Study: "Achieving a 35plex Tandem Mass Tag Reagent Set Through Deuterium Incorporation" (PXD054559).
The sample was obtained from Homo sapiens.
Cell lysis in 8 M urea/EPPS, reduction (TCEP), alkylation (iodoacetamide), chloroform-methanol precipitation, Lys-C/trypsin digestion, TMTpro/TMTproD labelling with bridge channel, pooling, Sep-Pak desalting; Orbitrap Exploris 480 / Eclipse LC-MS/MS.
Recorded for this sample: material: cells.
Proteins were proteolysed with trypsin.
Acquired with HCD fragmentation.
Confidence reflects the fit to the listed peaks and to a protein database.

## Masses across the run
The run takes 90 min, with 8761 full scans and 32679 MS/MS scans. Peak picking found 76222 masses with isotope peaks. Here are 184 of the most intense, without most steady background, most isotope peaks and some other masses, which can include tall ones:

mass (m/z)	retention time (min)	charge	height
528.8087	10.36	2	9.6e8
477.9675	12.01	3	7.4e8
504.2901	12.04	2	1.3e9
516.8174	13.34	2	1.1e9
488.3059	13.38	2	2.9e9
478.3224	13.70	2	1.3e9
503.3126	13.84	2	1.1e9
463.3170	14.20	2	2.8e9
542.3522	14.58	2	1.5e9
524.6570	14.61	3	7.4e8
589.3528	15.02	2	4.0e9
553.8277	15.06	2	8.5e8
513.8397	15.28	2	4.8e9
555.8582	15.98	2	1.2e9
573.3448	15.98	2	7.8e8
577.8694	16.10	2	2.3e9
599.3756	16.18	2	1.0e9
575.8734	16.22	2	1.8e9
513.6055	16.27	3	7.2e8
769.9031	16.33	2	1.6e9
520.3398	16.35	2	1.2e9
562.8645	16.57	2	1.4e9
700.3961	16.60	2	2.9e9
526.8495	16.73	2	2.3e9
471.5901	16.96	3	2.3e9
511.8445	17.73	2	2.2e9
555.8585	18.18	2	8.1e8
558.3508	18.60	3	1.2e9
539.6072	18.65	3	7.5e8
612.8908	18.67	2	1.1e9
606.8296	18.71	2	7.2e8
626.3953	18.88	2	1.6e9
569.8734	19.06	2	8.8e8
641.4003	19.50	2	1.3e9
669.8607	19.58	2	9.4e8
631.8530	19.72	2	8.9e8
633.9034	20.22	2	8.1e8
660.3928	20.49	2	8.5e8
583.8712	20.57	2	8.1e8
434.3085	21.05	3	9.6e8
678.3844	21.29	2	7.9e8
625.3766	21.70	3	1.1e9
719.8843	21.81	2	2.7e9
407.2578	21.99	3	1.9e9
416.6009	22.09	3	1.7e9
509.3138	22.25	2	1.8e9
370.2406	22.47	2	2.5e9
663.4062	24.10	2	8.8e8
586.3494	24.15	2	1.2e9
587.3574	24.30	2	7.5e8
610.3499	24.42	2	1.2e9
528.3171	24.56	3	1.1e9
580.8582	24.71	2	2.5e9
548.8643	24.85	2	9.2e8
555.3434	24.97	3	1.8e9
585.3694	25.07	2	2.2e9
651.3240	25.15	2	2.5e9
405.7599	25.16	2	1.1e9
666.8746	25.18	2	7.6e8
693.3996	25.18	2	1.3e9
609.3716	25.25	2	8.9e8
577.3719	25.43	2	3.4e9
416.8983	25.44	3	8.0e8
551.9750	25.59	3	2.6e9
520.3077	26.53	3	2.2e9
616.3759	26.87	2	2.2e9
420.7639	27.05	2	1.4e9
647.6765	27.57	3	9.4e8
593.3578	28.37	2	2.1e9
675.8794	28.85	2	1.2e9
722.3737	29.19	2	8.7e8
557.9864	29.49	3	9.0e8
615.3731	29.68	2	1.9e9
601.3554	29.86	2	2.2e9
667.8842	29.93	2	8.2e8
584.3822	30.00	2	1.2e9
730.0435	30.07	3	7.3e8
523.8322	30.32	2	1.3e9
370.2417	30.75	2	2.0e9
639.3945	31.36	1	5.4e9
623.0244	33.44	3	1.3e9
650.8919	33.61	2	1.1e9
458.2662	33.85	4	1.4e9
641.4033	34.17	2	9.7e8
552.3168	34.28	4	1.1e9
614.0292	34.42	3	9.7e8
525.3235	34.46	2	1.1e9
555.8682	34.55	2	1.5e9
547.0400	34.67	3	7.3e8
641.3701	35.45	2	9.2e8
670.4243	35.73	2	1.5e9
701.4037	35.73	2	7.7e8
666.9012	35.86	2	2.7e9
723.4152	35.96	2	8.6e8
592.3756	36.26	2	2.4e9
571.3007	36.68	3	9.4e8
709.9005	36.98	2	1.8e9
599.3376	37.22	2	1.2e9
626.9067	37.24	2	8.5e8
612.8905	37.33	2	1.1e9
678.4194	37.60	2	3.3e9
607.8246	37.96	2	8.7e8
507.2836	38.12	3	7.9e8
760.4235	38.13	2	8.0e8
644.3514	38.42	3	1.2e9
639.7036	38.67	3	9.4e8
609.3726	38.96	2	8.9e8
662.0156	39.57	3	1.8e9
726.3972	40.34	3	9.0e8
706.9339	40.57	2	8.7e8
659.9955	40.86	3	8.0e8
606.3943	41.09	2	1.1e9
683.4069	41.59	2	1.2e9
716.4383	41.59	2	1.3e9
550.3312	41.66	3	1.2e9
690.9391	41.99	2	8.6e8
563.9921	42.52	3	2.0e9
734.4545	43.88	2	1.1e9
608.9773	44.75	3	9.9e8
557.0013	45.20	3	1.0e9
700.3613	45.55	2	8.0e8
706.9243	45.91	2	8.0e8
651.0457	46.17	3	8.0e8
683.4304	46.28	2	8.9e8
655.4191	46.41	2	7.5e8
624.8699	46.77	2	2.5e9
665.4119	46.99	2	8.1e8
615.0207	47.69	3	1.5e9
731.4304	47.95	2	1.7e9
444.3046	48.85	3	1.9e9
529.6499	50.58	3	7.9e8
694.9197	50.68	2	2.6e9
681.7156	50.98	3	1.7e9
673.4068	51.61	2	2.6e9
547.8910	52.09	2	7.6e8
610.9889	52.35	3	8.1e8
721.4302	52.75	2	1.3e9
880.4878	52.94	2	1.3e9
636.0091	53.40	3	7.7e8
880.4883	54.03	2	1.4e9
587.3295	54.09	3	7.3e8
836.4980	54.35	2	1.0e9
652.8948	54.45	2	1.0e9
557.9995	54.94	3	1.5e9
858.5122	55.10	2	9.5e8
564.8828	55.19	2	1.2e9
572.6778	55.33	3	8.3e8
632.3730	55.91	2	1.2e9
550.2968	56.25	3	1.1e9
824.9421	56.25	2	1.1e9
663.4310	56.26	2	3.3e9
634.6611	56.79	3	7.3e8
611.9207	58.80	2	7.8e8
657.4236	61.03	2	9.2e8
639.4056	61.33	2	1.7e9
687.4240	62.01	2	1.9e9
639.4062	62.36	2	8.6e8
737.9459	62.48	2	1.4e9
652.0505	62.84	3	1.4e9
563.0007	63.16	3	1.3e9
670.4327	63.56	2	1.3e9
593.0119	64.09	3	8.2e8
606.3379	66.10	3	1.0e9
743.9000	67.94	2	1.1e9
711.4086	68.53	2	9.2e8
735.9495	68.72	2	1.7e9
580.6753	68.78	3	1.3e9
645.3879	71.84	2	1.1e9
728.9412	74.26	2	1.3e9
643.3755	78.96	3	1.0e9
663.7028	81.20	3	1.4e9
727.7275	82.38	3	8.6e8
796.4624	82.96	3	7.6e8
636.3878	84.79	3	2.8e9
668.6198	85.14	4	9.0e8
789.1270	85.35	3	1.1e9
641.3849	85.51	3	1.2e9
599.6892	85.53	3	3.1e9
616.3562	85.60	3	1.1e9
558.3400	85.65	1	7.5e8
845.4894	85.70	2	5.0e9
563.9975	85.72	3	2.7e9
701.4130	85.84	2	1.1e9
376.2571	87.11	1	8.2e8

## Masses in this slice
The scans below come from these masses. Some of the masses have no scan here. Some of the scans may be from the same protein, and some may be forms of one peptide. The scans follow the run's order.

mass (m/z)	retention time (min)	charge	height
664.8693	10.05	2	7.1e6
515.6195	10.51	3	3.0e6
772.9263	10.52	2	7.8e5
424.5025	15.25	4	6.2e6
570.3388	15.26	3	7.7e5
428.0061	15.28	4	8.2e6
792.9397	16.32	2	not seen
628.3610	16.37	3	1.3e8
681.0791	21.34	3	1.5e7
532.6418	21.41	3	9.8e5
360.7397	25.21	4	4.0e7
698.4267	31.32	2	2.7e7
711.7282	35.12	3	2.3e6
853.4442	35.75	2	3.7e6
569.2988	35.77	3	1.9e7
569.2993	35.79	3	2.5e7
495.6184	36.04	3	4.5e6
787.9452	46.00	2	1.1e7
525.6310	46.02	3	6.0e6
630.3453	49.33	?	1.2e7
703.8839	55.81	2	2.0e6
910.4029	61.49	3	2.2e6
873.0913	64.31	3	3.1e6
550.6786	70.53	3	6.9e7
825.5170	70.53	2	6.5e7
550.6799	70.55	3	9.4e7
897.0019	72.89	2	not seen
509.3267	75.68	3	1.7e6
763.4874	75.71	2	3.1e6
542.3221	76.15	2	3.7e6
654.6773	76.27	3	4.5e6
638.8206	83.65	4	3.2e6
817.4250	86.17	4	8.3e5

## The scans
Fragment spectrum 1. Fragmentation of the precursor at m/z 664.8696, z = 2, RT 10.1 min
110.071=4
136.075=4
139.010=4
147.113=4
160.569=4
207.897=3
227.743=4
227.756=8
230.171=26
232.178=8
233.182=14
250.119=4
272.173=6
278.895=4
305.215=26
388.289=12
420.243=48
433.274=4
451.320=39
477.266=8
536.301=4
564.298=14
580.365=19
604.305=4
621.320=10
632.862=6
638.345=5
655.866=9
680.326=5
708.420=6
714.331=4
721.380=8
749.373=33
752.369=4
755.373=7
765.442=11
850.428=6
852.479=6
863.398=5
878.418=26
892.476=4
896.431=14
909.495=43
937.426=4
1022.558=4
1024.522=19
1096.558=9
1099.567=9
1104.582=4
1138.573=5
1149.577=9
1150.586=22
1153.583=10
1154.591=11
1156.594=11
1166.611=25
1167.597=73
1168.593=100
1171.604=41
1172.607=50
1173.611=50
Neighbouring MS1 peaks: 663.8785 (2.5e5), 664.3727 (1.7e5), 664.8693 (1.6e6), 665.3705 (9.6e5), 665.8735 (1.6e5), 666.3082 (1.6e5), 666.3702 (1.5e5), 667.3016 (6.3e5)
Candidate sequences: {"[TMTpro]-DGSGQEK[TMTpro]": "99%"}
Marked peaks: 451.320 is y1; 580.365 is y2; 708.420 is y3; 765.442 is y4; 852.479 is y5; 909.495 is y6; 420.243 is b1; 477.266 is b2; 564.298 is b3; 621.320 is b4; 749.373 is b5; 878.418 is b6; 892.476 is y6-NH3; 536.301 is a3; 721.380 is a5; 850.428 is a6; 655.866 is precursor-H2O^2+; 305.215 is cleaved tag

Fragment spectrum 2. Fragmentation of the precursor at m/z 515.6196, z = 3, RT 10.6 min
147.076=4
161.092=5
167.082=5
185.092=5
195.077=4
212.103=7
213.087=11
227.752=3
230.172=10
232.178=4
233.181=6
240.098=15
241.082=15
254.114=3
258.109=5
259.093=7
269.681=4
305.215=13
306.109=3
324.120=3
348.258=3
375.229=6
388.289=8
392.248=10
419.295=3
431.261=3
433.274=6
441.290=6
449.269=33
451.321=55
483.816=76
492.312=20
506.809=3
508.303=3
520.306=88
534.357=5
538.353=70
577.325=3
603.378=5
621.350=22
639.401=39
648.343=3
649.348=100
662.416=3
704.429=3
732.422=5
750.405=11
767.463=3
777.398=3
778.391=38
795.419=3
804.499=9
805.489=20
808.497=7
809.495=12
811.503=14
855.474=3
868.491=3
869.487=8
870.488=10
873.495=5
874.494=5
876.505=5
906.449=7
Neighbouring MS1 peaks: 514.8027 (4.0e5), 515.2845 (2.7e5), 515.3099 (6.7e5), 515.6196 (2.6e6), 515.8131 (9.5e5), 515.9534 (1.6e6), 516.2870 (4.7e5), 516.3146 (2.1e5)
Candidate sequences: {"[TMTpro]-SGAEEQTSK[TMTpro]": "99%"}
Marked peaks: 451.321 is y1; 538.353 is y2; 269.681 is y2^2+; 639.401 is y3; 767.463 is y4; 392.248 is b1; 449.269 is b2; 520.306 is b3; 649.348 is b4; 778.391 is b5; 906.449 is b6; 375.229 is y4-H2O^2+; 431.261 is b2-H2O; 492.312 is a3; 621.350 is a4; 240.098 is int. EQ-H2O; 241.082 is int. EE-H2O; 258.109 is int. EQ; 259.093 is int. EE; 305.215 is cleaved tag

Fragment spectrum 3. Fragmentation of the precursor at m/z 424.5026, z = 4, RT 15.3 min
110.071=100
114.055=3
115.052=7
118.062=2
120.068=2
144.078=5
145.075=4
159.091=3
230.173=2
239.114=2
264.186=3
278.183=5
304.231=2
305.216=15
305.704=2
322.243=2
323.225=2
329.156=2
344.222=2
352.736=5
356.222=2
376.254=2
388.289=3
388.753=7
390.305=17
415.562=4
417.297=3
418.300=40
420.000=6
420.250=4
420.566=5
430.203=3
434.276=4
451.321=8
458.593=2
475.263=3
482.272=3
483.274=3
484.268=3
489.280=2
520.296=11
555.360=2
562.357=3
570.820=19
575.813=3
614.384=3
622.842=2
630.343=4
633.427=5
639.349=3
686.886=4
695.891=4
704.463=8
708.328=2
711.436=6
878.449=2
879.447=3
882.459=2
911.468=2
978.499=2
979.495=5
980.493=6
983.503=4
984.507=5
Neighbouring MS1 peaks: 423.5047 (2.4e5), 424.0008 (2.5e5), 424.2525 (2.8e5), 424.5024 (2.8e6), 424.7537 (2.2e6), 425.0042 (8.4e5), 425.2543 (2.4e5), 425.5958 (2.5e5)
Candidate sequences: {"[TMTpro]-IHTGDRPYK[TMTpro]": "98%"}
Marked peaks: 451.321 is y1; 614.384 is y2; 711.436 is y3; 356.222 is y3^2+; 434.276 is y4^2+; 520.296 is y6^2+; 570.820 is y7^2+; 639.349 is y8^2+; 418.300 is b1; 555.360 is b2; 278.183 is b2^2+; 622.842 is b8^2+; 415.562 is b8^3+; 483.274 is y5-NH3^2+; 630.343 is y8-H2O^2+; 484.268 is b6-NH3^2+; 390.305 is a1; 420.000 is precursor-H2O^4+; 420.250 is precursor-NH3^4+; 239.114 is int. HT; 329.156 is int. GDR; 430.203 is int. TGDR; 110.071 is H immonium; 305.216 is cleaved tag

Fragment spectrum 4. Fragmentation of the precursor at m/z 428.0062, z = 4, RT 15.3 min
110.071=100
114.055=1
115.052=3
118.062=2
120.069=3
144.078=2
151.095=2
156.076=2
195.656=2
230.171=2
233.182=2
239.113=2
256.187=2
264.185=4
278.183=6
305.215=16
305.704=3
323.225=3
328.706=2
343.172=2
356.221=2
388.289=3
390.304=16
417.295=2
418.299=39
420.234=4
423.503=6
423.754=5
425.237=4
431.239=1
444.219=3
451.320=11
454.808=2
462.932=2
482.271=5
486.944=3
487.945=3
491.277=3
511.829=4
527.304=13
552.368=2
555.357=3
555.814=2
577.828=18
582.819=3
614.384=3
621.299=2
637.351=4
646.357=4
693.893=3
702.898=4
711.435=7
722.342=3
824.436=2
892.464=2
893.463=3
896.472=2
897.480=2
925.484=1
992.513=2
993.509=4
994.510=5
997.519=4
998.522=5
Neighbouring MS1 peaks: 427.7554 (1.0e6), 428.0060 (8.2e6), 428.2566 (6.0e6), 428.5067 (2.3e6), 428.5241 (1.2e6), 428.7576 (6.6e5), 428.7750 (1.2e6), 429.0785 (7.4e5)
Candidate sequences: {"[TMTpro]-IHTGERPYK[TMTpro]": "90%", "[TMTpro]-LHTGERPYK[TMTpro]": "10%"}
The I/L forms fit the peaks equally well.
Marked peaks, taking the likeliest candidate: 451.320 is y1; 614.384 is y2; 711.435 is y3; 356.221 is y3^2+; 527.304 is y6^2+; 577.828 is y7^2+; 646.357 is y8^2+; 431.239 is y8^3+; 418.299 is b1; 555.357 is b2; 278.183 is b2^2+; 328.706 is b3^2+; 420.234 is b8^3+; 637.351 is y8-H2O^2+; 491.277 is b6-NH3^2+; 390.304 is a1; 423.503 is precursor-H2O^4+; 239.113 is int. HT; 343.172 is int. GER; 444.219 is int. TGER; 110.071 is H immonium; 305.215 is cleaved tag; 423.754 is precursor-H2O^4+ isotope

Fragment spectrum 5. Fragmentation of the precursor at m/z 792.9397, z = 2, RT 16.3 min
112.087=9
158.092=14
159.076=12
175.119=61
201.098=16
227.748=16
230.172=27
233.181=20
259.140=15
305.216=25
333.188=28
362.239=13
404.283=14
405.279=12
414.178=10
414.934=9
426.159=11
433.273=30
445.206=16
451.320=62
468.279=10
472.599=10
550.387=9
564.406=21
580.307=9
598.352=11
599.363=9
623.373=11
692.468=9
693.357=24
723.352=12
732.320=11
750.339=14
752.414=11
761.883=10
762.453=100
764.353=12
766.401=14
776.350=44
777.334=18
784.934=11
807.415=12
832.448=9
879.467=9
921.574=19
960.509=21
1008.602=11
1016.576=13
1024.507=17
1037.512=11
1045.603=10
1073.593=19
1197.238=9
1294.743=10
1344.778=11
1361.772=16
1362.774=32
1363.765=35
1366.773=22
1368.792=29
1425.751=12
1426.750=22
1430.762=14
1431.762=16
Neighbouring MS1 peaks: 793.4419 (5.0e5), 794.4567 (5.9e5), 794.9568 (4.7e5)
Candidate sequences: unknown

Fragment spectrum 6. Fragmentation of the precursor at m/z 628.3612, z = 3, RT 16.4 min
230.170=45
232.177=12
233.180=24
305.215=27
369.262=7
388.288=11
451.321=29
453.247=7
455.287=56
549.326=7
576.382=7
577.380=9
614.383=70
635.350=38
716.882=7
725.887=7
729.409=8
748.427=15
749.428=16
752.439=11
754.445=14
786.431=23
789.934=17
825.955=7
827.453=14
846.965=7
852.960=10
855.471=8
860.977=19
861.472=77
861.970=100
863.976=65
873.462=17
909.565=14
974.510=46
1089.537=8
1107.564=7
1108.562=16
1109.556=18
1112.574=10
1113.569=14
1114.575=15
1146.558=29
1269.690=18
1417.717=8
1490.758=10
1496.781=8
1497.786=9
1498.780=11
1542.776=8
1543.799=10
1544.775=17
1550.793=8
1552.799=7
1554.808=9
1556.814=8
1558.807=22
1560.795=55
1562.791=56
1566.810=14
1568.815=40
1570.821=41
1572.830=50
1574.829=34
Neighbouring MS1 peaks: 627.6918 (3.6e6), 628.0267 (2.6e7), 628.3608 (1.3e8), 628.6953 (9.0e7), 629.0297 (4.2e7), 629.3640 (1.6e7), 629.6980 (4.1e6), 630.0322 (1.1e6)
Candidate sequences: {"[TMTpro]-K[TMTpro]GDTSGDYK[TMTpro]": "99%"}
Marked peaks: 451.321 is y1; 614.383 is y2; 729.409 is y3; 786.431 is y4; 873.462 is y5; 974.510 is y6; 1089.537 is y7; 1146.558 is y8; 369.262 is b1^2+; 909.565 is b3; 455.287 is b3^2+; 549.326 is b5^2+; 1269.690 is b7; 635.350 is b7^2+; 716.882 is b8^2+; 305.215 is cleaved tag

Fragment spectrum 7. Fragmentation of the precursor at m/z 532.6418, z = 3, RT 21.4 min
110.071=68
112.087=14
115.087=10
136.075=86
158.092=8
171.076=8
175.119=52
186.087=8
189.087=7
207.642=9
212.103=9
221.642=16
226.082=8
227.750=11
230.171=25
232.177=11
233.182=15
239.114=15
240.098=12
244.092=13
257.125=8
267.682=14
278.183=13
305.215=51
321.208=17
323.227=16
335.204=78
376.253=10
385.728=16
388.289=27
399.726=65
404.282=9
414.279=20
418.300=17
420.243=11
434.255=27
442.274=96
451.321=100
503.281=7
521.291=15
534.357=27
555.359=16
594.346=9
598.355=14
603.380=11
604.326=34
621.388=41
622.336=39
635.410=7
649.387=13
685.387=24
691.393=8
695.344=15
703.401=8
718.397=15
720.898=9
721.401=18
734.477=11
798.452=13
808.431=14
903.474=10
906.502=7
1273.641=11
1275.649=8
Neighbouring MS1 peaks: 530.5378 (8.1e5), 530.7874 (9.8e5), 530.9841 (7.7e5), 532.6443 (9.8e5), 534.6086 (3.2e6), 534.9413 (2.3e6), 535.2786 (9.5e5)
Candidate sequences: {"[TMTpro]-HINELSM[Oxidation]K[TMTpro]": "99%"}
Marked peaks: 451.321 is y1; 598.355 is y2; 685.387 is y3; 521.291 is y6^2+; 442.274 is b1; 221.642 is b1^2+; 555.359 is b2; 278.183 is b2^2+; 335.204 is b3^2+; 798.452 is b4; 399.726 is b4^2+; 534.357 is y2-CH4SO; 621.388 is y3-CH4SO; 734.477 is y4-CH4SO; 414.279 is a1; 110.071 is H immonium; 305.215 is cleaved tag

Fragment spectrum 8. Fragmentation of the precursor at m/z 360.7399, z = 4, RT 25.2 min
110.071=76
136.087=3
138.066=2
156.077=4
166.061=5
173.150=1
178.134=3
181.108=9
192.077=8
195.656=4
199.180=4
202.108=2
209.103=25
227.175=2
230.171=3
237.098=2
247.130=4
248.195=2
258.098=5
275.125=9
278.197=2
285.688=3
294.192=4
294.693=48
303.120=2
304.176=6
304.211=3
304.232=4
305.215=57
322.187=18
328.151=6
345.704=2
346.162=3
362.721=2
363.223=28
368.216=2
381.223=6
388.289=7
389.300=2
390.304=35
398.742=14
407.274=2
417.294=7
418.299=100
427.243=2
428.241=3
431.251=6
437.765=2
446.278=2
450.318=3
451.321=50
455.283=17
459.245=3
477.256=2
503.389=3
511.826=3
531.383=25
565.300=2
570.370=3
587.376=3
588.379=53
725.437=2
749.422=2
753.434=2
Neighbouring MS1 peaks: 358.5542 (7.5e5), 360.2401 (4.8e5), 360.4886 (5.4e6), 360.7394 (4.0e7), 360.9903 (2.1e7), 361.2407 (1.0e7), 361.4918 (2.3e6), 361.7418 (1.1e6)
Candidate sequences: {"[TMTpro]-LLLAHHK[TMTpro]": "99%"}
Marked peaks: 451.321 is y1; 588.379 is y2; 294.693 is y2^2+; 725.437 is y3; 363.223 is y3^2+; 398.742 is y4^2+; 455.283 is y5^2+; 511.826 is y6^2+; 418.299 is b1; 531.383 is b2; 570.370 is y2-H2O; 390.304 is a1; 503.389 is a2; 181.108 is int. AH-CO; 199.180 is int. LL-CO; 209.103 is int. AH; 227.175 is int. LL; 247.130 is int. HH-CO; 275.125 is int. HH; 322.187 is int. LAH; 346.162 is int. AHH; 459.245 is int. LAHH; 110.071 is H immonium; 305.215 is cleaved tag

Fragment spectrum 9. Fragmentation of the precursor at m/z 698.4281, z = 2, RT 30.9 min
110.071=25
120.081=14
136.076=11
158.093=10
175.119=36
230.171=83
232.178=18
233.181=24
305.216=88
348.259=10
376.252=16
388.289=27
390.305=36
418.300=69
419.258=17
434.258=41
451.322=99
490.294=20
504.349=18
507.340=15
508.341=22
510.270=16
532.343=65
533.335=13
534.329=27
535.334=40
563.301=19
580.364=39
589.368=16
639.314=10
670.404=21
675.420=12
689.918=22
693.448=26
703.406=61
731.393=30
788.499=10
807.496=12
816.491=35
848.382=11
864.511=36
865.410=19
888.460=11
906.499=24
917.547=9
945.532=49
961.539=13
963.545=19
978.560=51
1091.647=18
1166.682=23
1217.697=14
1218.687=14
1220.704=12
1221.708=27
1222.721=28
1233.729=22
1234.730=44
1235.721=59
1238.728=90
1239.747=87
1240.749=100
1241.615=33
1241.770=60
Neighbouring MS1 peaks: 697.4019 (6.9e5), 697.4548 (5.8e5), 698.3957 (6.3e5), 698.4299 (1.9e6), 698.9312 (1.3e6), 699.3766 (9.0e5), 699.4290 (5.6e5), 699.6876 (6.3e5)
Candidate sequences: {"[TMTpro]-LNGNLEK[TMTpro]": "99%"}
Marked peaks: 451.322 is y1; 580.364 is y2; 693.448 is y3; 807.496 is y4; 864.511 is y5; 978.560 is y6; 418.300 is b1; 532.343 is b2; 589.368 is b3; 703.406 is b4; 816.491 is b5; 945.532 is b6; 390.305 is a1; 504.349 is a2; 788.499 is a5; 689.918 is precursor-NH3^2+; 305.216 is cleaved tag

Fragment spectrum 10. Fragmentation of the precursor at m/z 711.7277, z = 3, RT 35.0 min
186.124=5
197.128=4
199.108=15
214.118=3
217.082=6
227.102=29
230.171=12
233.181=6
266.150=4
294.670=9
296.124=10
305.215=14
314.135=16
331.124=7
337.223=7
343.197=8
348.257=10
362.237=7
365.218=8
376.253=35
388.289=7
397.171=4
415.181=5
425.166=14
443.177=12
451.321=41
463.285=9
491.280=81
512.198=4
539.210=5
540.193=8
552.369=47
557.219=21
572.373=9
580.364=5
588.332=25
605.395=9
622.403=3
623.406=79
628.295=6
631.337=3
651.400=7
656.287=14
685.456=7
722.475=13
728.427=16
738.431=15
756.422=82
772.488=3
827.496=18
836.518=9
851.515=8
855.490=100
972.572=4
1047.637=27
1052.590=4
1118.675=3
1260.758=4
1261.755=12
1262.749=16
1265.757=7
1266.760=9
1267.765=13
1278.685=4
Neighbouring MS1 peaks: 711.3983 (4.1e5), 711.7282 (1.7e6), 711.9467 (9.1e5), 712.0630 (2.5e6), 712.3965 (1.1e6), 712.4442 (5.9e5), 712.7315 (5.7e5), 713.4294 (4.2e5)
Candidate sequences: {"[TMTpro]-GEPPAVPESENVATK[TMTpro]": "99%"}
Marked peaks: 451.321 is y1; 552.369 is y2; 623.406 is y3; 722.475 is y4; 836.518 is y5; 1052.590 is y7; 1278.685 is y9; 362.237 is b1; 491.280 is b2; 588.332 is b3; 756.422 is b5; 855.490 is b6; 605.395 is y3-H2O; 631.337 is y9-NH3^2+; 463.285 is a2; 728.427 is a5; 827.496 is a6; 186.124 is int. NV-CO; 197.128 is int. VP; 199.108 is int. EP-CO; 214.118 is int. NV; 217.082 is int. ES; 227.102 is int. EP; 266.150 is int. PPA; 296.124 is int. PES-H2O; 314.135 is int. PES; 331.124 is int. SEN; 365.218 is int. PPAV; 443.177 is int. PESE; 557.219 is int. PESEN; 656.287 is int. PESENV; 305.215 is cleaved tag

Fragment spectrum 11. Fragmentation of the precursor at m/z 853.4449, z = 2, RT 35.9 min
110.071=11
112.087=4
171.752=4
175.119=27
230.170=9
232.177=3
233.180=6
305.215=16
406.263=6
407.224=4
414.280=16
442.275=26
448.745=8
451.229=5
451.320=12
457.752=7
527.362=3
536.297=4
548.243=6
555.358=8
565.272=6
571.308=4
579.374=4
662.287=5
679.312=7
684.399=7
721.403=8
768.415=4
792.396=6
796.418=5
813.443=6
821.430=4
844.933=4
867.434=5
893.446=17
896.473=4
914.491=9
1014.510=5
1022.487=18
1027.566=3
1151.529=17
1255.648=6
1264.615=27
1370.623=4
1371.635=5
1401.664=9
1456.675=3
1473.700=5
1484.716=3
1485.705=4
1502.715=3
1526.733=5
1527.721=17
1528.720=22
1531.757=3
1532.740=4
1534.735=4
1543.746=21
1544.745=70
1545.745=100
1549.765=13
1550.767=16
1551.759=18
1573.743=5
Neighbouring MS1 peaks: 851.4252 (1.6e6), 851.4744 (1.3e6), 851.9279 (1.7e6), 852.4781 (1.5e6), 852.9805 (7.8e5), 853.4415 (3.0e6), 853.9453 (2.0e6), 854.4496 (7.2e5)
Candidate sequences: {"[TMTpro]-HLEETINNFER": "99%"}
Marked peaks: 175.119 is y1; 451.229 is y3; 565.272 is y4; 679.312 is y5; 792.396 is y6; 893.446 is y7; 1022.487 is y8; 1151.529 is y9; 1264.615 is y10; 442.275 is b1; 555.358 is b2; 684.399 is b3; 813.443 is b4; 914.491 is b5; 457.752 is b5^2+; 1027.566 is b6; 571.308 is b7^2+; 1255.648 is b8; 1531.757 is b10; 548.243 is y4-NH3; 662.287 is y5-NH3; 896.473 is b5-H2O; 448.745 is b5-H2O^2+; 414.280 is a1; 527.362 is a2; 844.933 is precursor-NH3^2+; 110.071 is H immonium; 112.087 is R-NH3 immonium; 305.215 is cleaved tag

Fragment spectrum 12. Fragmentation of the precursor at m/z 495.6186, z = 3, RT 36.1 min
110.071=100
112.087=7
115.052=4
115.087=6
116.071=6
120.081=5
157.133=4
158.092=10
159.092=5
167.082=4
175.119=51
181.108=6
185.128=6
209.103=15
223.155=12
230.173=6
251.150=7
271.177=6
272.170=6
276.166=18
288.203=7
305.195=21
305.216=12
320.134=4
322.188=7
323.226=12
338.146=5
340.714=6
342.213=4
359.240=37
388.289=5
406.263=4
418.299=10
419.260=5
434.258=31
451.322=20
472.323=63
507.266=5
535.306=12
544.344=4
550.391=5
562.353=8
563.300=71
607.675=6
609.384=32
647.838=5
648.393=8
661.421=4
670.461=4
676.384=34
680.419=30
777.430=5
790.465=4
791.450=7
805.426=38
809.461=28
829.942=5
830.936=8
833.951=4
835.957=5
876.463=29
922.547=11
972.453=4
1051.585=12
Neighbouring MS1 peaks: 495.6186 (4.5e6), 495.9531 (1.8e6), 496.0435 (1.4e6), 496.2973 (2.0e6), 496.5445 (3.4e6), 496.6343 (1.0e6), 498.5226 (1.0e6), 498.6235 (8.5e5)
Candidate sequences: {"[TMTpro]-EEIEAHIALR": "99%"}
Marked peaks: 175.119 is y1; 288.203 is y2; 359.240 is y3; 472.323 is y4; 609.384 is y5; 305.195 is y5^2+; 680.419 is y6; 340.714 is y6^2+; 809.461 is y7; 922.547 is y8; 1051.585 is y9; 434.258 is b1; 563.300 is b2; 676.384 is b3; 805.426 is b4; 876.463 is b5; 507.266 is b6^2+; 158.092 is y1-NH3; 271.177 is y2-NH3; 342.213 is y3-NH3; 791.450 is y7-H2O; 406.263 is a1; 535.306 is a2; 648.393 is a3; 777.430 is a4; 157.133 is int. IA-CO; 181.108 is int. AH-CO; 185.128 is int. IA; 209.103 is int. AH; 223.155 is int. HI-CO; 251.150 is int. HI; 320.134 is int. EAH-H2O; 322.188 is int. AHI; 338.146 is int. EAH; 110.071 is H immonium; 112.087 is R-NH3 immonium; 305.216 is cleaved tag

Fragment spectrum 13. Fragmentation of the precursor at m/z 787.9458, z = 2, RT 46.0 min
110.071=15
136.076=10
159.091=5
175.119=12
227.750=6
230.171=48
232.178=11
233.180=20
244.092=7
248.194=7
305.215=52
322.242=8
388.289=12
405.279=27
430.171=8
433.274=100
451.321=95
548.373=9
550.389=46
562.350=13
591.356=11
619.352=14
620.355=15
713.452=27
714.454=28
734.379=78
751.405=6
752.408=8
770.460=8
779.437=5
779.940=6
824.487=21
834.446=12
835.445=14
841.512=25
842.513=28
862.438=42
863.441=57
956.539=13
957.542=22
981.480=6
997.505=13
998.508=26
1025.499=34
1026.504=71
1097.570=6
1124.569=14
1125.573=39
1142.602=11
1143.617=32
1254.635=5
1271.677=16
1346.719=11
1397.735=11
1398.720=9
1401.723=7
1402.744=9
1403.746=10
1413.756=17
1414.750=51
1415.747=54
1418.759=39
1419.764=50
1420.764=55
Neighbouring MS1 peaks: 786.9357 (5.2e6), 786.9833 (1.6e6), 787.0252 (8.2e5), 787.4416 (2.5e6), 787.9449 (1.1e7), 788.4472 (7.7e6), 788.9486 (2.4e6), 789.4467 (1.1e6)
Candidate sequences: {"[TMTpro]-QWDQYVK[TMTpro]": "99%"}
Marked peaks: 451.321 is y1; 550.389 is y2; 713.452 is y3; 841.512 is y4; 956.539 is y5; 433.274 is b1; 619.352 is b2; 734.379 is b3; 862.438 is b4; 1025.499 is b5; 1124.569 is b6; 824.487 is y4-NH3; 405.279 is a1; 591.356 is a2; 834.446 is a4; 997.505 is a5; 779.437 is precursor-NH3^2+; 244.092 is int. DQ; 430.171 is int. WDQ; 136.076 is Y immonium; 159.091 is W immonium; 305.215 is cleaved tag; 779.940 is precursor-NH3^2+ isotope

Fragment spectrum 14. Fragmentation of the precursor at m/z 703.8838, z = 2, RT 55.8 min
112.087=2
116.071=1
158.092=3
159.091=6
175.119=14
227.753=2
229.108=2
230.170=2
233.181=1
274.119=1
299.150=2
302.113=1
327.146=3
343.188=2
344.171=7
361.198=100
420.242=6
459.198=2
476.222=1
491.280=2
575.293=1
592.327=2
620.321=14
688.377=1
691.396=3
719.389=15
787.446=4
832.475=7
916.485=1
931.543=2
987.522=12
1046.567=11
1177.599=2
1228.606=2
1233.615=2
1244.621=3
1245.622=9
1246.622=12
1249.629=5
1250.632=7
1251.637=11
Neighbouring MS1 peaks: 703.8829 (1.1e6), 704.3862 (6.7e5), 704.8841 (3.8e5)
Candidate sequences: {"[TMTpro]-DAEVIVDWR": "99%"}
Marked peaks: 175.119 is y1; 361.198 is y2; 476.222 is y3; 575.293 is y4; 688.377 is y5; 787.446 is y6; 916.485 is y7; 987.522 is y8; 420.242 is b1; 491.280 is b2; 620.321 is b3; 719.389 is b4; 832.475 is b5; 931.543 is b6; 1046.567 is b7; 158.092 is y1-NH3; 343.188 is y2-H2O; 344.171 is y2-NH3; 459.198 is y3-NH3; 592.327 is a3; 691.396 is a4; 274.119 is int. DW-CO; 302.113 is int. DW; 112.087 is R-NH3 immonium; 159.091 is W immonium

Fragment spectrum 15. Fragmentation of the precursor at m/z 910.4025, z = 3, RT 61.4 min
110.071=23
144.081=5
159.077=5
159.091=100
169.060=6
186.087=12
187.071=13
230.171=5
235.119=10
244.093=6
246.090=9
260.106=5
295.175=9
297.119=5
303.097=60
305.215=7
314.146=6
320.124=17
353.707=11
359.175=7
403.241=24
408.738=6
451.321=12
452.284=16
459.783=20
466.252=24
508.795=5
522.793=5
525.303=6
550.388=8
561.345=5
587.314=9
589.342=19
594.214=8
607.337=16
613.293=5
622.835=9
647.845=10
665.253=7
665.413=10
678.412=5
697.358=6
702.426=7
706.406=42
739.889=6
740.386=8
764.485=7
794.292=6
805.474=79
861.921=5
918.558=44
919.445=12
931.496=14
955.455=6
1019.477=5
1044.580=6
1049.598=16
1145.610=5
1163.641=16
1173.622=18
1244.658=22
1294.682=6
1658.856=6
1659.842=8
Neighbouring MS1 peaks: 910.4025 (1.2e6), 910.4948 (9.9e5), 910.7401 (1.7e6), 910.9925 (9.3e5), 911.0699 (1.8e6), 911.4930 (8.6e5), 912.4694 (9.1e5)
Candidate sequences: {"[TMTpro]-FHLNDLEAPHEDDAEGEGEWD": "99%"}
Marked peaks: 320.124 is y2; 452.284 is b1; 589.342 is b2; 295.175 is b2^2+; 702.426 is b3; 408.738 is b4^2+; 931.496 is b5; 466.252 is b5^2+; 1044.580 is b6; 522.793 is b6^2+; 1173.622 is b7; 587.314 is b7^2+; 1244.658 is b8; 622.835 is b8^2+; 739.889 is b10^2+; 861.921 is b12^2+; 919.445 is b13^2+; 1019.477 is b15^2+; 561.345 is a2; 244.093 is int. GEG; 594.214 is int. PHEDD; 665.253 is int. PHEDDA; 110.071 is H immonium; 159.091 is W immonium; 305.215 is cleaved tag; 740.386 is b10^2+ isotope

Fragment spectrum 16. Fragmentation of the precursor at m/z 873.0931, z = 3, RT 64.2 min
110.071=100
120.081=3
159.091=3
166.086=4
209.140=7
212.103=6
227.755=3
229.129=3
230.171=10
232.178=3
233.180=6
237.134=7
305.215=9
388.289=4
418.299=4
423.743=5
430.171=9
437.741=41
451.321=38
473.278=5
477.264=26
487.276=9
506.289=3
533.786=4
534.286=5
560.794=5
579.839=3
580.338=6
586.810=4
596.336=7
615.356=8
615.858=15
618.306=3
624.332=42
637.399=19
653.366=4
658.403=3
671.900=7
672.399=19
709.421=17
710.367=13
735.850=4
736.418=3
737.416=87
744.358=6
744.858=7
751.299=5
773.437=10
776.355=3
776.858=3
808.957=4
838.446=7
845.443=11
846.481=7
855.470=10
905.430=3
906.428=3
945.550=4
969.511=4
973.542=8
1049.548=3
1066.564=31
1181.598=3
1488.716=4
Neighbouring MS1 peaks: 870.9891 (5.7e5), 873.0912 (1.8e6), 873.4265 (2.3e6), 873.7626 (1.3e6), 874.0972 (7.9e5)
Candidate sequences: {"[TMTpro]-GDFIHVM[Oxidation]DNSDPNW[Dioxidation]WK[TMTpro]": "90%"}
Marked peaks: 451.321 is y1; 637.399 is y2; 855.470 is y3; 969.511 is y4; 1066.564 is y5; 533.786 is y5^2+; 1181.598 is y6; 477.264 is b2; 624.332 is b3; 737.416 is b4; 437.741 is b5^2+; 973.542 is b6; 487.276 is b6^2+; 560.794 is b7^2+; 618.306 is b8^2+; 776.355 is b11^2+; 838.446 is y3-NH3; 1049.548 is y5-NH3; 596.336 is a3; 709.421 is a4; 945.550 is a6; 209.140 is int. HV-CO; 212.103 is int. PN; 237.134 is int. HV; 430.171 is int. PNW[Dioxidation]; 110.071 is H immonium; 120.081 is F immonium; 159.091 is W immonium; 305.215 is cleaved tag; 534.286 is y5^2+ isotope; 776.858 is b11^2+ isotope

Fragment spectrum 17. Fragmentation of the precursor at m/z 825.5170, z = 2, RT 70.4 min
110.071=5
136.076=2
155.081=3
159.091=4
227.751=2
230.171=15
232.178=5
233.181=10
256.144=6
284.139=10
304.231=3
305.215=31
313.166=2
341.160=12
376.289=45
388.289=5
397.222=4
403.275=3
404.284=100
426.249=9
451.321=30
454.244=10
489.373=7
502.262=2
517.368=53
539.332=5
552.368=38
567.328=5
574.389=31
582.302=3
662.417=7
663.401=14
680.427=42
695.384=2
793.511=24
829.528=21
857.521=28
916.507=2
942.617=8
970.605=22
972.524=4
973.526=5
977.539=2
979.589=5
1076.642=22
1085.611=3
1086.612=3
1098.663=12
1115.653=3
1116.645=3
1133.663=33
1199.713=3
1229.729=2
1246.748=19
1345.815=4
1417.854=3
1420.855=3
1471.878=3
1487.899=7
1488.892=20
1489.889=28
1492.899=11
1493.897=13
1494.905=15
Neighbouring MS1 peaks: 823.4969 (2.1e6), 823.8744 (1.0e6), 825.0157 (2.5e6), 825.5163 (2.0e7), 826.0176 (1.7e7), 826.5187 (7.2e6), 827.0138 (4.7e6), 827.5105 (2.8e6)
Candidate sequences: {"[TMTpro]-VIGPWIQTK[TMTpro]": "99%"}
Marked peaks: 451.321 is y1; 552.368 is y2; 680.427 is y3; 793.511 is y4; 979.589 is y5; 1076.642 is y6; 1133.663 is y7; 1246.748 is y8; 404.284 is b1; 517.368 is b2; 574.389 is b3; 857.521 is b5; 970.605 is b6; 1098.663 is b7; 1199.713 is b8; 662.417 is y3-H2O; 663.401 is y3-NH3; 1115.653 is y7-H2O; 1116.645 is y7-NH3; 1229.729 is y8-NH3; 376.289 is a1; 489.373 is a2; 829.528 is a5; 155.081 is int. GP; 256.144 is int. PW-CO; 284.139 is int. PW; 341.160 is int. GPW; 397.222 is int. PWI; 454.244 is int. IGPW; 159.091 is W immonium; 305.215 is cleaved tag

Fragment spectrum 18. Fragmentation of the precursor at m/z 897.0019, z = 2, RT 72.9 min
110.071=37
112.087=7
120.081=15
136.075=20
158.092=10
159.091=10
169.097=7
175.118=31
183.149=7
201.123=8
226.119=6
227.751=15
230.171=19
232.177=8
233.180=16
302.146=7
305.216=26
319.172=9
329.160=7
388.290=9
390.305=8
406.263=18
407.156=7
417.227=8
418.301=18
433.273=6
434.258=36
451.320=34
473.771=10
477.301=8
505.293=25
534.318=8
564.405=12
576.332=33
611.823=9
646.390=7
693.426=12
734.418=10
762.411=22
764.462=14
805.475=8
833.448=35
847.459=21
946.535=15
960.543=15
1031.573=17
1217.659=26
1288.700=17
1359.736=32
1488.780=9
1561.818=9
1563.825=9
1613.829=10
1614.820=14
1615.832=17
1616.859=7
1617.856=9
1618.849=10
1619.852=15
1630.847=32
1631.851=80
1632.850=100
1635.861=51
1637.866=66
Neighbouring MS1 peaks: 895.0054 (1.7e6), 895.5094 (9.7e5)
Candidate sequences: {"[TMTpro]-EAAWAISNLTISGR": "99%"}
Marked peaks: 175.118 is y1; 319.172 is y3; 646.390 is y6; 847.459 is y8; 960.543 is y9; 1031.573 is y10; 1217.659 is y11; 1288.700 is y12; 1359.736 is y13; 434.258 is b1; 505.293 is b2; 576.332 is b3; 762.411 is b4; 833.448 is b5; 946.535 is b6; 1618.849 is b13; 158.092 is y1-NH3; 302.146 is y3-NH3; 406.263 is a1; 477.301 is a2; 734.418 is a4; 329.160 is int. AAW; 112.087 is R-NH3 immonium; 159.091 is W immonium; 305.216 is cleaved tag; 1619.852 is b13 isotope

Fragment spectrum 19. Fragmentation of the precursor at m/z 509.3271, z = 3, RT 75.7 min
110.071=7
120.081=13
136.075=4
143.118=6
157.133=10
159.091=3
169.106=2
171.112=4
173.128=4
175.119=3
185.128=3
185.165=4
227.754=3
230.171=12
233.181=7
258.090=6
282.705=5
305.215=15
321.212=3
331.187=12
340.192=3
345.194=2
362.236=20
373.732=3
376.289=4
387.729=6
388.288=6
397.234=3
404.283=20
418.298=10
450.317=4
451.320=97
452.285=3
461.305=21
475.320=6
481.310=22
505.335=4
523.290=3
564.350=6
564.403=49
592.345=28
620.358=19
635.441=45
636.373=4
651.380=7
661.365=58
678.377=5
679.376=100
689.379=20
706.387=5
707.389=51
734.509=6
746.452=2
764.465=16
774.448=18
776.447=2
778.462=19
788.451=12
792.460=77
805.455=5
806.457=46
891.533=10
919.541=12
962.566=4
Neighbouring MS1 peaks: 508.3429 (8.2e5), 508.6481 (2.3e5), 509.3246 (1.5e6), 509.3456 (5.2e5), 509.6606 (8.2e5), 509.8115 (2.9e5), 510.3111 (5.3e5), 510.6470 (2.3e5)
Candidate sequences: {"[TMTpro]-VGMSLVALK[TMTpro]": "99%"}
Marked peaks: 451.320 is y1; 564.403 is y2; 282.705 is y2^2+; 635.441 is y3; 734.509 is y4; 404.283 is b1; 461.305 is b2; 592.345 is b3; 679.376 is b4; 792.460 is b5; 891.533 is b6; 962.566 is b7; 661.365 is b4-H2O; 774.448 is b5-H2O; 376.289 is a1; 564.350 is a3; 651.380 is a4; 764.465 is a5; 143.118 is int. VA-CO; 157.133 is int. AL-CO; 171.112 is int. VA; 185.128 is int. AL; 305.215 is cleaved tag

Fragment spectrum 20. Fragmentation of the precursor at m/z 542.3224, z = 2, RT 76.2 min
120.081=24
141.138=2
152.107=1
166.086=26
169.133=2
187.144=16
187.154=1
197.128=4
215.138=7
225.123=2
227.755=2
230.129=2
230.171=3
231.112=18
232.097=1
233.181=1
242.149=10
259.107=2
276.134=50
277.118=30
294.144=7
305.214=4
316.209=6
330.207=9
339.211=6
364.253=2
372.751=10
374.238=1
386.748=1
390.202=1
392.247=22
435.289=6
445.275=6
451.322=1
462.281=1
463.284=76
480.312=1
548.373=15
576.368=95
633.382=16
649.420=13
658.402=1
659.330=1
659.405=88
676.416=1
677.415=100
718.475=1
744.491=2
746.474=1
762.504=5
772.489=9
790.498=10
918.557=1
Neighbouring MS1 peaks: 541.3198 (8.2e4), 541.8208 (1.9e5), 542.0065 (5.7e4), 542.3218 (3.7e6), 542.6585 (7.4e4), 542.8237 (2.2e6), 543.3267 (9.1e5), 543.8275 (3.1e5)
Candidate sequences: {"[TMTpro]-SALTLQF": "85%", "[TMTpro]-SALTIQF": "15%"}
The I/L forms fit the peaks equally well.
Marked peaks, taking the likeliest candidate: 166.086 is y1; 294.144 is y2; 392.247 is b1; 463.284 is b2; 576.368 is b3; 677.415 is b4; 790.498 is b5; 918.557 is b6; 276.134 is y2-H2O; 277.118 is y2-NH3; 390.202 is y3-NH3; 445.275 is b2-H2O; 659.405 is b4-H2O; 772.489 is b5-H2O; 364.253 is a1; 435.289 is a2; 548.373 is a3; 649.420 is a4; 762.504 is a5; 187.144 is int. LT-CO; 197.128 is int. LT-H2O; 215.138 is int. LT; 242.149 is int. LQ; 120.081 is F immonium; 305.214 is cleaved tag

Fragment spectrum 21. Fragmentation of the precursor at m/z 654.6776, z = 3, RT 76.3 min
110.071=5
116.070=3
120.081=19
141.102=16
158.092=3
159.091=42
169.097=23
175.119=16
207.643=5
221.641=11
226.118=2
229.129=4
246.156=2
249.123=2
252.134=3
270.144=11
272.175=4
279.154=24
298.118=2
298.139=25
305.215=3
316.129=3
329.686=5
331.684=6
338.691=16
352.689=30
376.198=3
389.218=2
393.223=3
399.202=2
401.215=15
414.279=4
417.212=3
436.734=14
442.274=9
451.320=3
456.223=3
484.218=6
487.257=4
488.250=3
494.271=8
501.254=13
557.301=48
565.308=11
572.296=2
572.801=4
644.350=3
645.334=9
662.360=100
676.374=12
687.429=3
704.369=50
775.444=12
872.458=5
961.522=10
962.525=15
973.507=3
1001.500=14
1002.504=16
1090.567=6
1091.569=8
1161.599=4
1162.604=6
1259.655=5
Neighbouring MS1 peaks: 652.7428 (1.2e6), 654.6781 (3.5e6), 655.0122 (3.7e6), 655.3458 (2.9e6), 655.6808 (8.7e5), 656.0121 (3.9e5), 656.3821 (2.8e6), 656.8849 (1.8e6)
Candidate sequences: {"[TMTpro]-HDFPAEWIPATFAR": "99%"}
Marked peaks: 175.119 is y1; 246.156 is y2; 393.223 is y3; 494.271 is y4; 565.308 is y5; 662.360 is y6; 331.684 is y6^2+; 775.444 is y7; 961.522 is y8; 1090.567 is y9; 1161.599 is y10; 442.274 is b1; 221.641 is b1^2+; 557.301 is b2; 279.154 is b2^2+; 704.369 is b3; 352.689 is b3^2+; 401.215 is b4^2+; 872.458 is b5; 436.734 is b5^2+; 1001.500 is b6; 501.254 is b6^2+; 158.092 is y1-NH3; 229.129 is y2-NH3; 376.198 is y3-NH3; 644.350 is y6-H2O; 645.334 is y6-NH3; 572.296 is y10-H2O^2+; 270.144 is b2-H2O^2+; 414.279 is a1; 676.374 is a3; 973.507 is a6; 141.102 is int. PA-CO; 169.097 is int. PA; 249.123 is int. TF; 298.118 is int. EW-H2O; 298.139 is int. PAE; 316.129 is int. EW; 417.212 is int. PATF; 484.218 is int. PAEW; 488.250 is int. PATFA; 110.071 is H immonium; 120.081 is F immonium; 159.091 is W immonium; 305.215 is cleaved tag; 1002.504 is b6 isotope

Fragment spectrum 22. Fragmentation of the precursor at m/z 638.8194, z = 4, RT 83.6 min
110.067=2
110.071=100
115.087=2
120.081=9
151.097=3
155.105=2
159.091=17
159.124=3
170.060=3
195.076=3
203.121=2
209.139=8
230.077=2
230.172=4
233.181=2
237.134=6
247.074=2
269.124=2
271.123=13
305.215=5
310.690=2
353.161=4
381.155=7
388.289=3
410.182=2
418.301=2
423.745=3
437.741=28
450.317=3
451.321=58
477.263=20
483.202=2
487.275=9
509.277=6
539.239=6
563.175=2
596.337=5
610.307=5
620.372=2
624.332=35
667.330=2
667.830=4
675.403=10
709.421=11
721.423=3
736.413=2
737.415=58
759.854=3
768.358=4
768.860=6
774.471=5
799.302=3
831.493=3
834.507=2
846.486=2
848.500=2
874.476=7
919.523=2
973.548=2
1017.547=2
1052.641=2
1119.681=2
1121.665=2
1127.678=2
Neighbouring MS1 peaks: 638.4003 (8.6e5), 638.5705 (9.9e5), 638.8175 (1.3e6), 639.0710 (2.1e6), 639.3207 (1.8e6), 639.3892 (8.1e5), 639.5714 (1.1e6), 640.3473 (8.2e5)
Candidate sequences: {"[TMTpro]-GDFIHVMDNSDPN[Ammonia-loss]WWK[TMTpro]": "50%"}
Marked peaks: 451.321 is y1; 1017.547 is y5; 509.277 is y5^2+; 477.263 is b2; 624.332 is b3; 737.415 is b4; 874.476 is b5; 437.741 is b5^2+; 973.548 is b6; 487.275 is b6^2+; 610.307 is b8^2+; 667.330 is b9^2+; 768.358 is b11^2+; 620.372 is y2-NH3; 310.690 is y2-NH3^2+; 759.854 is b11-NH3^2+; 596.337 is a3; 709.421 is a4; 846.486 is a5; 195.076 is int. PN[Ammonia-loss]; 209.139 is int. HV-CO; 230.077 is int. DN; 237.134 is int. HV; 247.074 is int. MD; 381.155 is int. PN[Ammonia-loss]W; 483.202 is int. HVMD; 110.071 is H immonium; 120.081 is F immonium; 159.091 is W immonium; 305.215 is cleaved tag; 768.860 is b11^2+ isotope

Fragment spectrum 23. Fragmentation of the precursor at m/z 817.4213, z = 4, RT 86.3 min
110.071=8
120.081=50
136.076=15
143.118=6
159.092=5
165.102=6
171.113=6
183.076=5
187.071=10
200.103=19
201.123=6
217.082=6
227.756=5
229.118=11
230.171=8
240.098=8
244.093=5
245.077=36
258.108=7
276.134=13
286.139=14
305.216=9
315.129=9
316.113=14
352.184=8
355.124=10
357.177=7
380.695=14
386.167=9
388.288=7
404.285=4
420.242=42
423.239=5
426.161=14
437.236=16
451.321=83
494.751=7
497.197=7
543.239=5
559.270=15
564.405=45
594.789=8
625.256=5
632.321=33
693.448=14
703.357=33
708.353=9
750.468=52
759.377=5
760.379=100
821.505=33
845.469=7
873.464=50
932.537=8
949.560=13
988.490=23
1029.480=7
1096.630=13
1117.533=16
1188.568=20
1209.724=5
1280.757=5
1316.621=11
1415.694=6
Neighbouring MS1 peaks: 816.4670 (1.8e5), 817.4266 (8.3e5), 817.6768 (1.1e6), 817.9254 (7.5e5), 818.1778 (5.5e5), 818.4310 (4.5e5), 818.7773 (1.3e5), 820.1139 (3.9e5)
Candidate sequences: {"[TMTpro]-DPDAGIDEAQVEQDAQALFQAGELK[TMTpro]": "99%"}
Marked peaks: 451.321 is y1; 564.405 is y2; 693.448 is y3; 750.468 is y4; 821.505 is y5; 949.560 is y6; 1096.630 is y7; 1209.724 is y8; 1280.757 is y9; 420.242 is b1; 632.321 is b3; 703.357 is b4; 760.379 is b5; 873.464 is b6; 988.490 is b7; 1117.533 is b8; 1188.568 is b9; 1316.621 is b10; 1415.694 is b11; 932.537 is y6-NH3; 845.469 is a6; 143.118 is int. GI-CO; 171.113 is int. GI; 187.071 is int. DA; 200.103 is int. AQ; 201.123 is int. ID-CO; 217.082 is int. DE-CO; 229.118 is int. ID; 240.098 is int. EQ-H2O; 244.093 is int. QD; 245.077 is int. DE; 258.108 is int. EQ; 276.134 is int. FQ; 286.139 is int. GID; 315.129 is int. QDA; 316.113 is int. DEA; 357.177 is int. QVE; 386.167 is int. DAQA; 120.081 is F immonium; 305.216 is cleaved tag

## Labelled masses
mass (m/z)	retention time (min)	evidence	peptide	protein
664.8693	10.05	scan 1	[TMTpro]-DGSGQEK[TMTpro]	RRAS2
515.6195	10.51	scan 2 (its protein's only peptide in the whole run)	[TMTpro]-SGAEEQTSK[TMTpro]	TGOLN2 (rests on one peptide)
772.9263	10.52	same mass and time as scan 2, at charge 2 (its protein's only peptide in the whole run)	[TMTpro]-SGAEEQTSK[TMTpro]	TGOLN2 (rests on one peptide)
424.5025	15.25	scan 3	[TMTpro]-IHTGDRPYK[TMTpro]	ZSCAN12 (or a close relative)
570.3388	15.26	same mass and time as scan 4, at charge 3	[TMTpro]-IHTGERPYK[TMTpro]	ZSCAN12 (or a close relative)
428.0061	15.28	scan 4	[TMTpro]-IHTGERPYK[TMTpro]	ZSCAN12 (or a close relative)
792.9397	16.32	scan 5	not assigned	-
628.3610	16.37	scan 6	[TMTpro]-K[TMTpro]GDTSGDYK[TMTpro]	ANXA5
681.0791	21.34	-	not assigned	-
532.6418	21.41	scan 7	[TMTpro]-HINELSM[Oxidation]K[TMTpro]	TBC1D15
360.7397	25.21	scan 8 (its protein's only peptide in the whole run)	[TMTpro]-LLLAHHK[TMTpro]	XPO6 (rests on one peptide)
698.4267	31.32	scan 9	[TMTpro]-LNGNLEK[TMTpro]	KIF11
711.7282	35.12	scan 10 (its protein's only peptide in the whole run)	[TMTpro]-GEPPAVPESENVATK[TMTpro]	PRDM15 (rests on one peptide)
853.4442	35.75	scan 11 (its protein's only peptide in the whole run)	[TMTpro]-HLEETINNFER	CIBAR1 (rests on one peptide)
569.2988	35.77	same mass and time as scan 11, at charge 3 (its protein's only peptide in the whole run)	[TMTpro]-HLEETINNFER	CIBAR1 (rests on one peptide)
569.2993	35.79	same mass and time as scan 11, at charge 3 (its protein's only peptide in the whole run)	[TMTpro]-HLEETINNFER	CIBAR1 (rests on one peptide)
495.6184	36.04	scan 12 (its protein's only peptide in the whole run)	[TMTpro]-EEIEAHIALR	MEX3B (rests on one peptide)
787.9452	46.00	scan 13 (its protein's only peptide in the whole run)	[TMTpro]-QWDQYVK[TMTpro]	PCTP (rests on one peptide)
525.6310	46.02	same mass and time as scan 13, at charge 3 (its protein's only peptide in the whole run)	[TMTpro]-QWDQYVK[TMTpro]	PCTP (rests on one peptide)
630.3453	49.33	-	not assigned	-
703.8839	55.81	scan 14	[TMTpro]-DAEVIVDWR	TBC1D15
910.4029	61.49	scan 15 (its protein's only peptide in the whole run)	[TMTpro]-FHLNDLEAPHEDDAEGEGEWD	TCF25 (rests on one peptide)
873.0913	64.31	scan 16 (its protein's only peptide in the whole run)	[TMTpro]-GDFIHVM[Oxidation]DNSDPNW[Dioxidation]WK[TMTpro]	GRB2 (rests on one peptide)
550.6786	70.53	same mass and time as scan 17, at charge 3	[TMTpro]-VIGPWIQTK[TMTpro]	ACTN1
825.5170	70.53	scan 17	[TMTpro]-VIGPWIQTK[TMTpro]	ACTN1
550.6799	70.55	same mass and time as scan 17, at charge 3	[TMTpro]-VIGPWIQTK[TMTpro]	ACTN1
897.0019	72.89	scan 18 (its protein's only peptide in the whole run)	[TMTpro]-EAAWAISNLTISGR	KPNA4 (or a close relative) (rests on one peptide)
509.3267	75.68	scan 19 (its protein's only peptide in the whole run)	[TMTpro]-VGMSLVALK[TMTpro]	H1-6 (rests on one peptide)
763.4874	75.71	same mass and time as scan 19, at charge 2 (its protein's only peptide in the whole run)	[TMTpro]-VGMSLVALK[TMTpro]	H1-6 (rests on one peptide)
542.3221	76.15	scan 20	[TMTpro]-SALTLQF	RRAS2 (or a close relative)
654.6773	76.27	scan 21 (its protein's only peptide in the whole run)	[TMTpro]-HDFPAEWIPATFAR	MFSD5 (rests on one peptide)
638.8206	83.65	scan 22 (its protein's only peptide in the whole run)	[TMTpro]-GDFIHVMDNSDPN[Ammonia-loss]WWK[TMTpro] (only a guess)	GRB2, if the peptide is right (rests on one peptide)
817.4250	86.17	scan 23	[TMTpro]-DPDAGIDEAQVEQDAQALFQAGELK[TMTpro]	ANXA5

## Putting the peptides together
- Scans 1 and 20: 2 peptides of Ras-related protein R-Ras2 (RRAS2, P62070). These scans cover residues 8-14 and 28-34 of its 204 residues. 1 of the peptides could also come from a close relative.
- Scans 3 and 4: 2 peptides of Zinc finger and SCAN domain-containing protein 12 (ZSCAN12, O43309). These scans cover residues 295-303 and 490-498 of its 611 residues. Each could also come from a close relative.
- Scans 6 and 23: 2 peptides of Annexin A5 (ANXA5, P08758). These scans cover residues 162-186 and 301-309 of its 320 residues.
- Scans 7 and 14: 2 peptides of TBC1 domain family member 15 (TBC1D15, Q8TC07). These scans cover residues 44-52 and 590-597 of its 691 residues.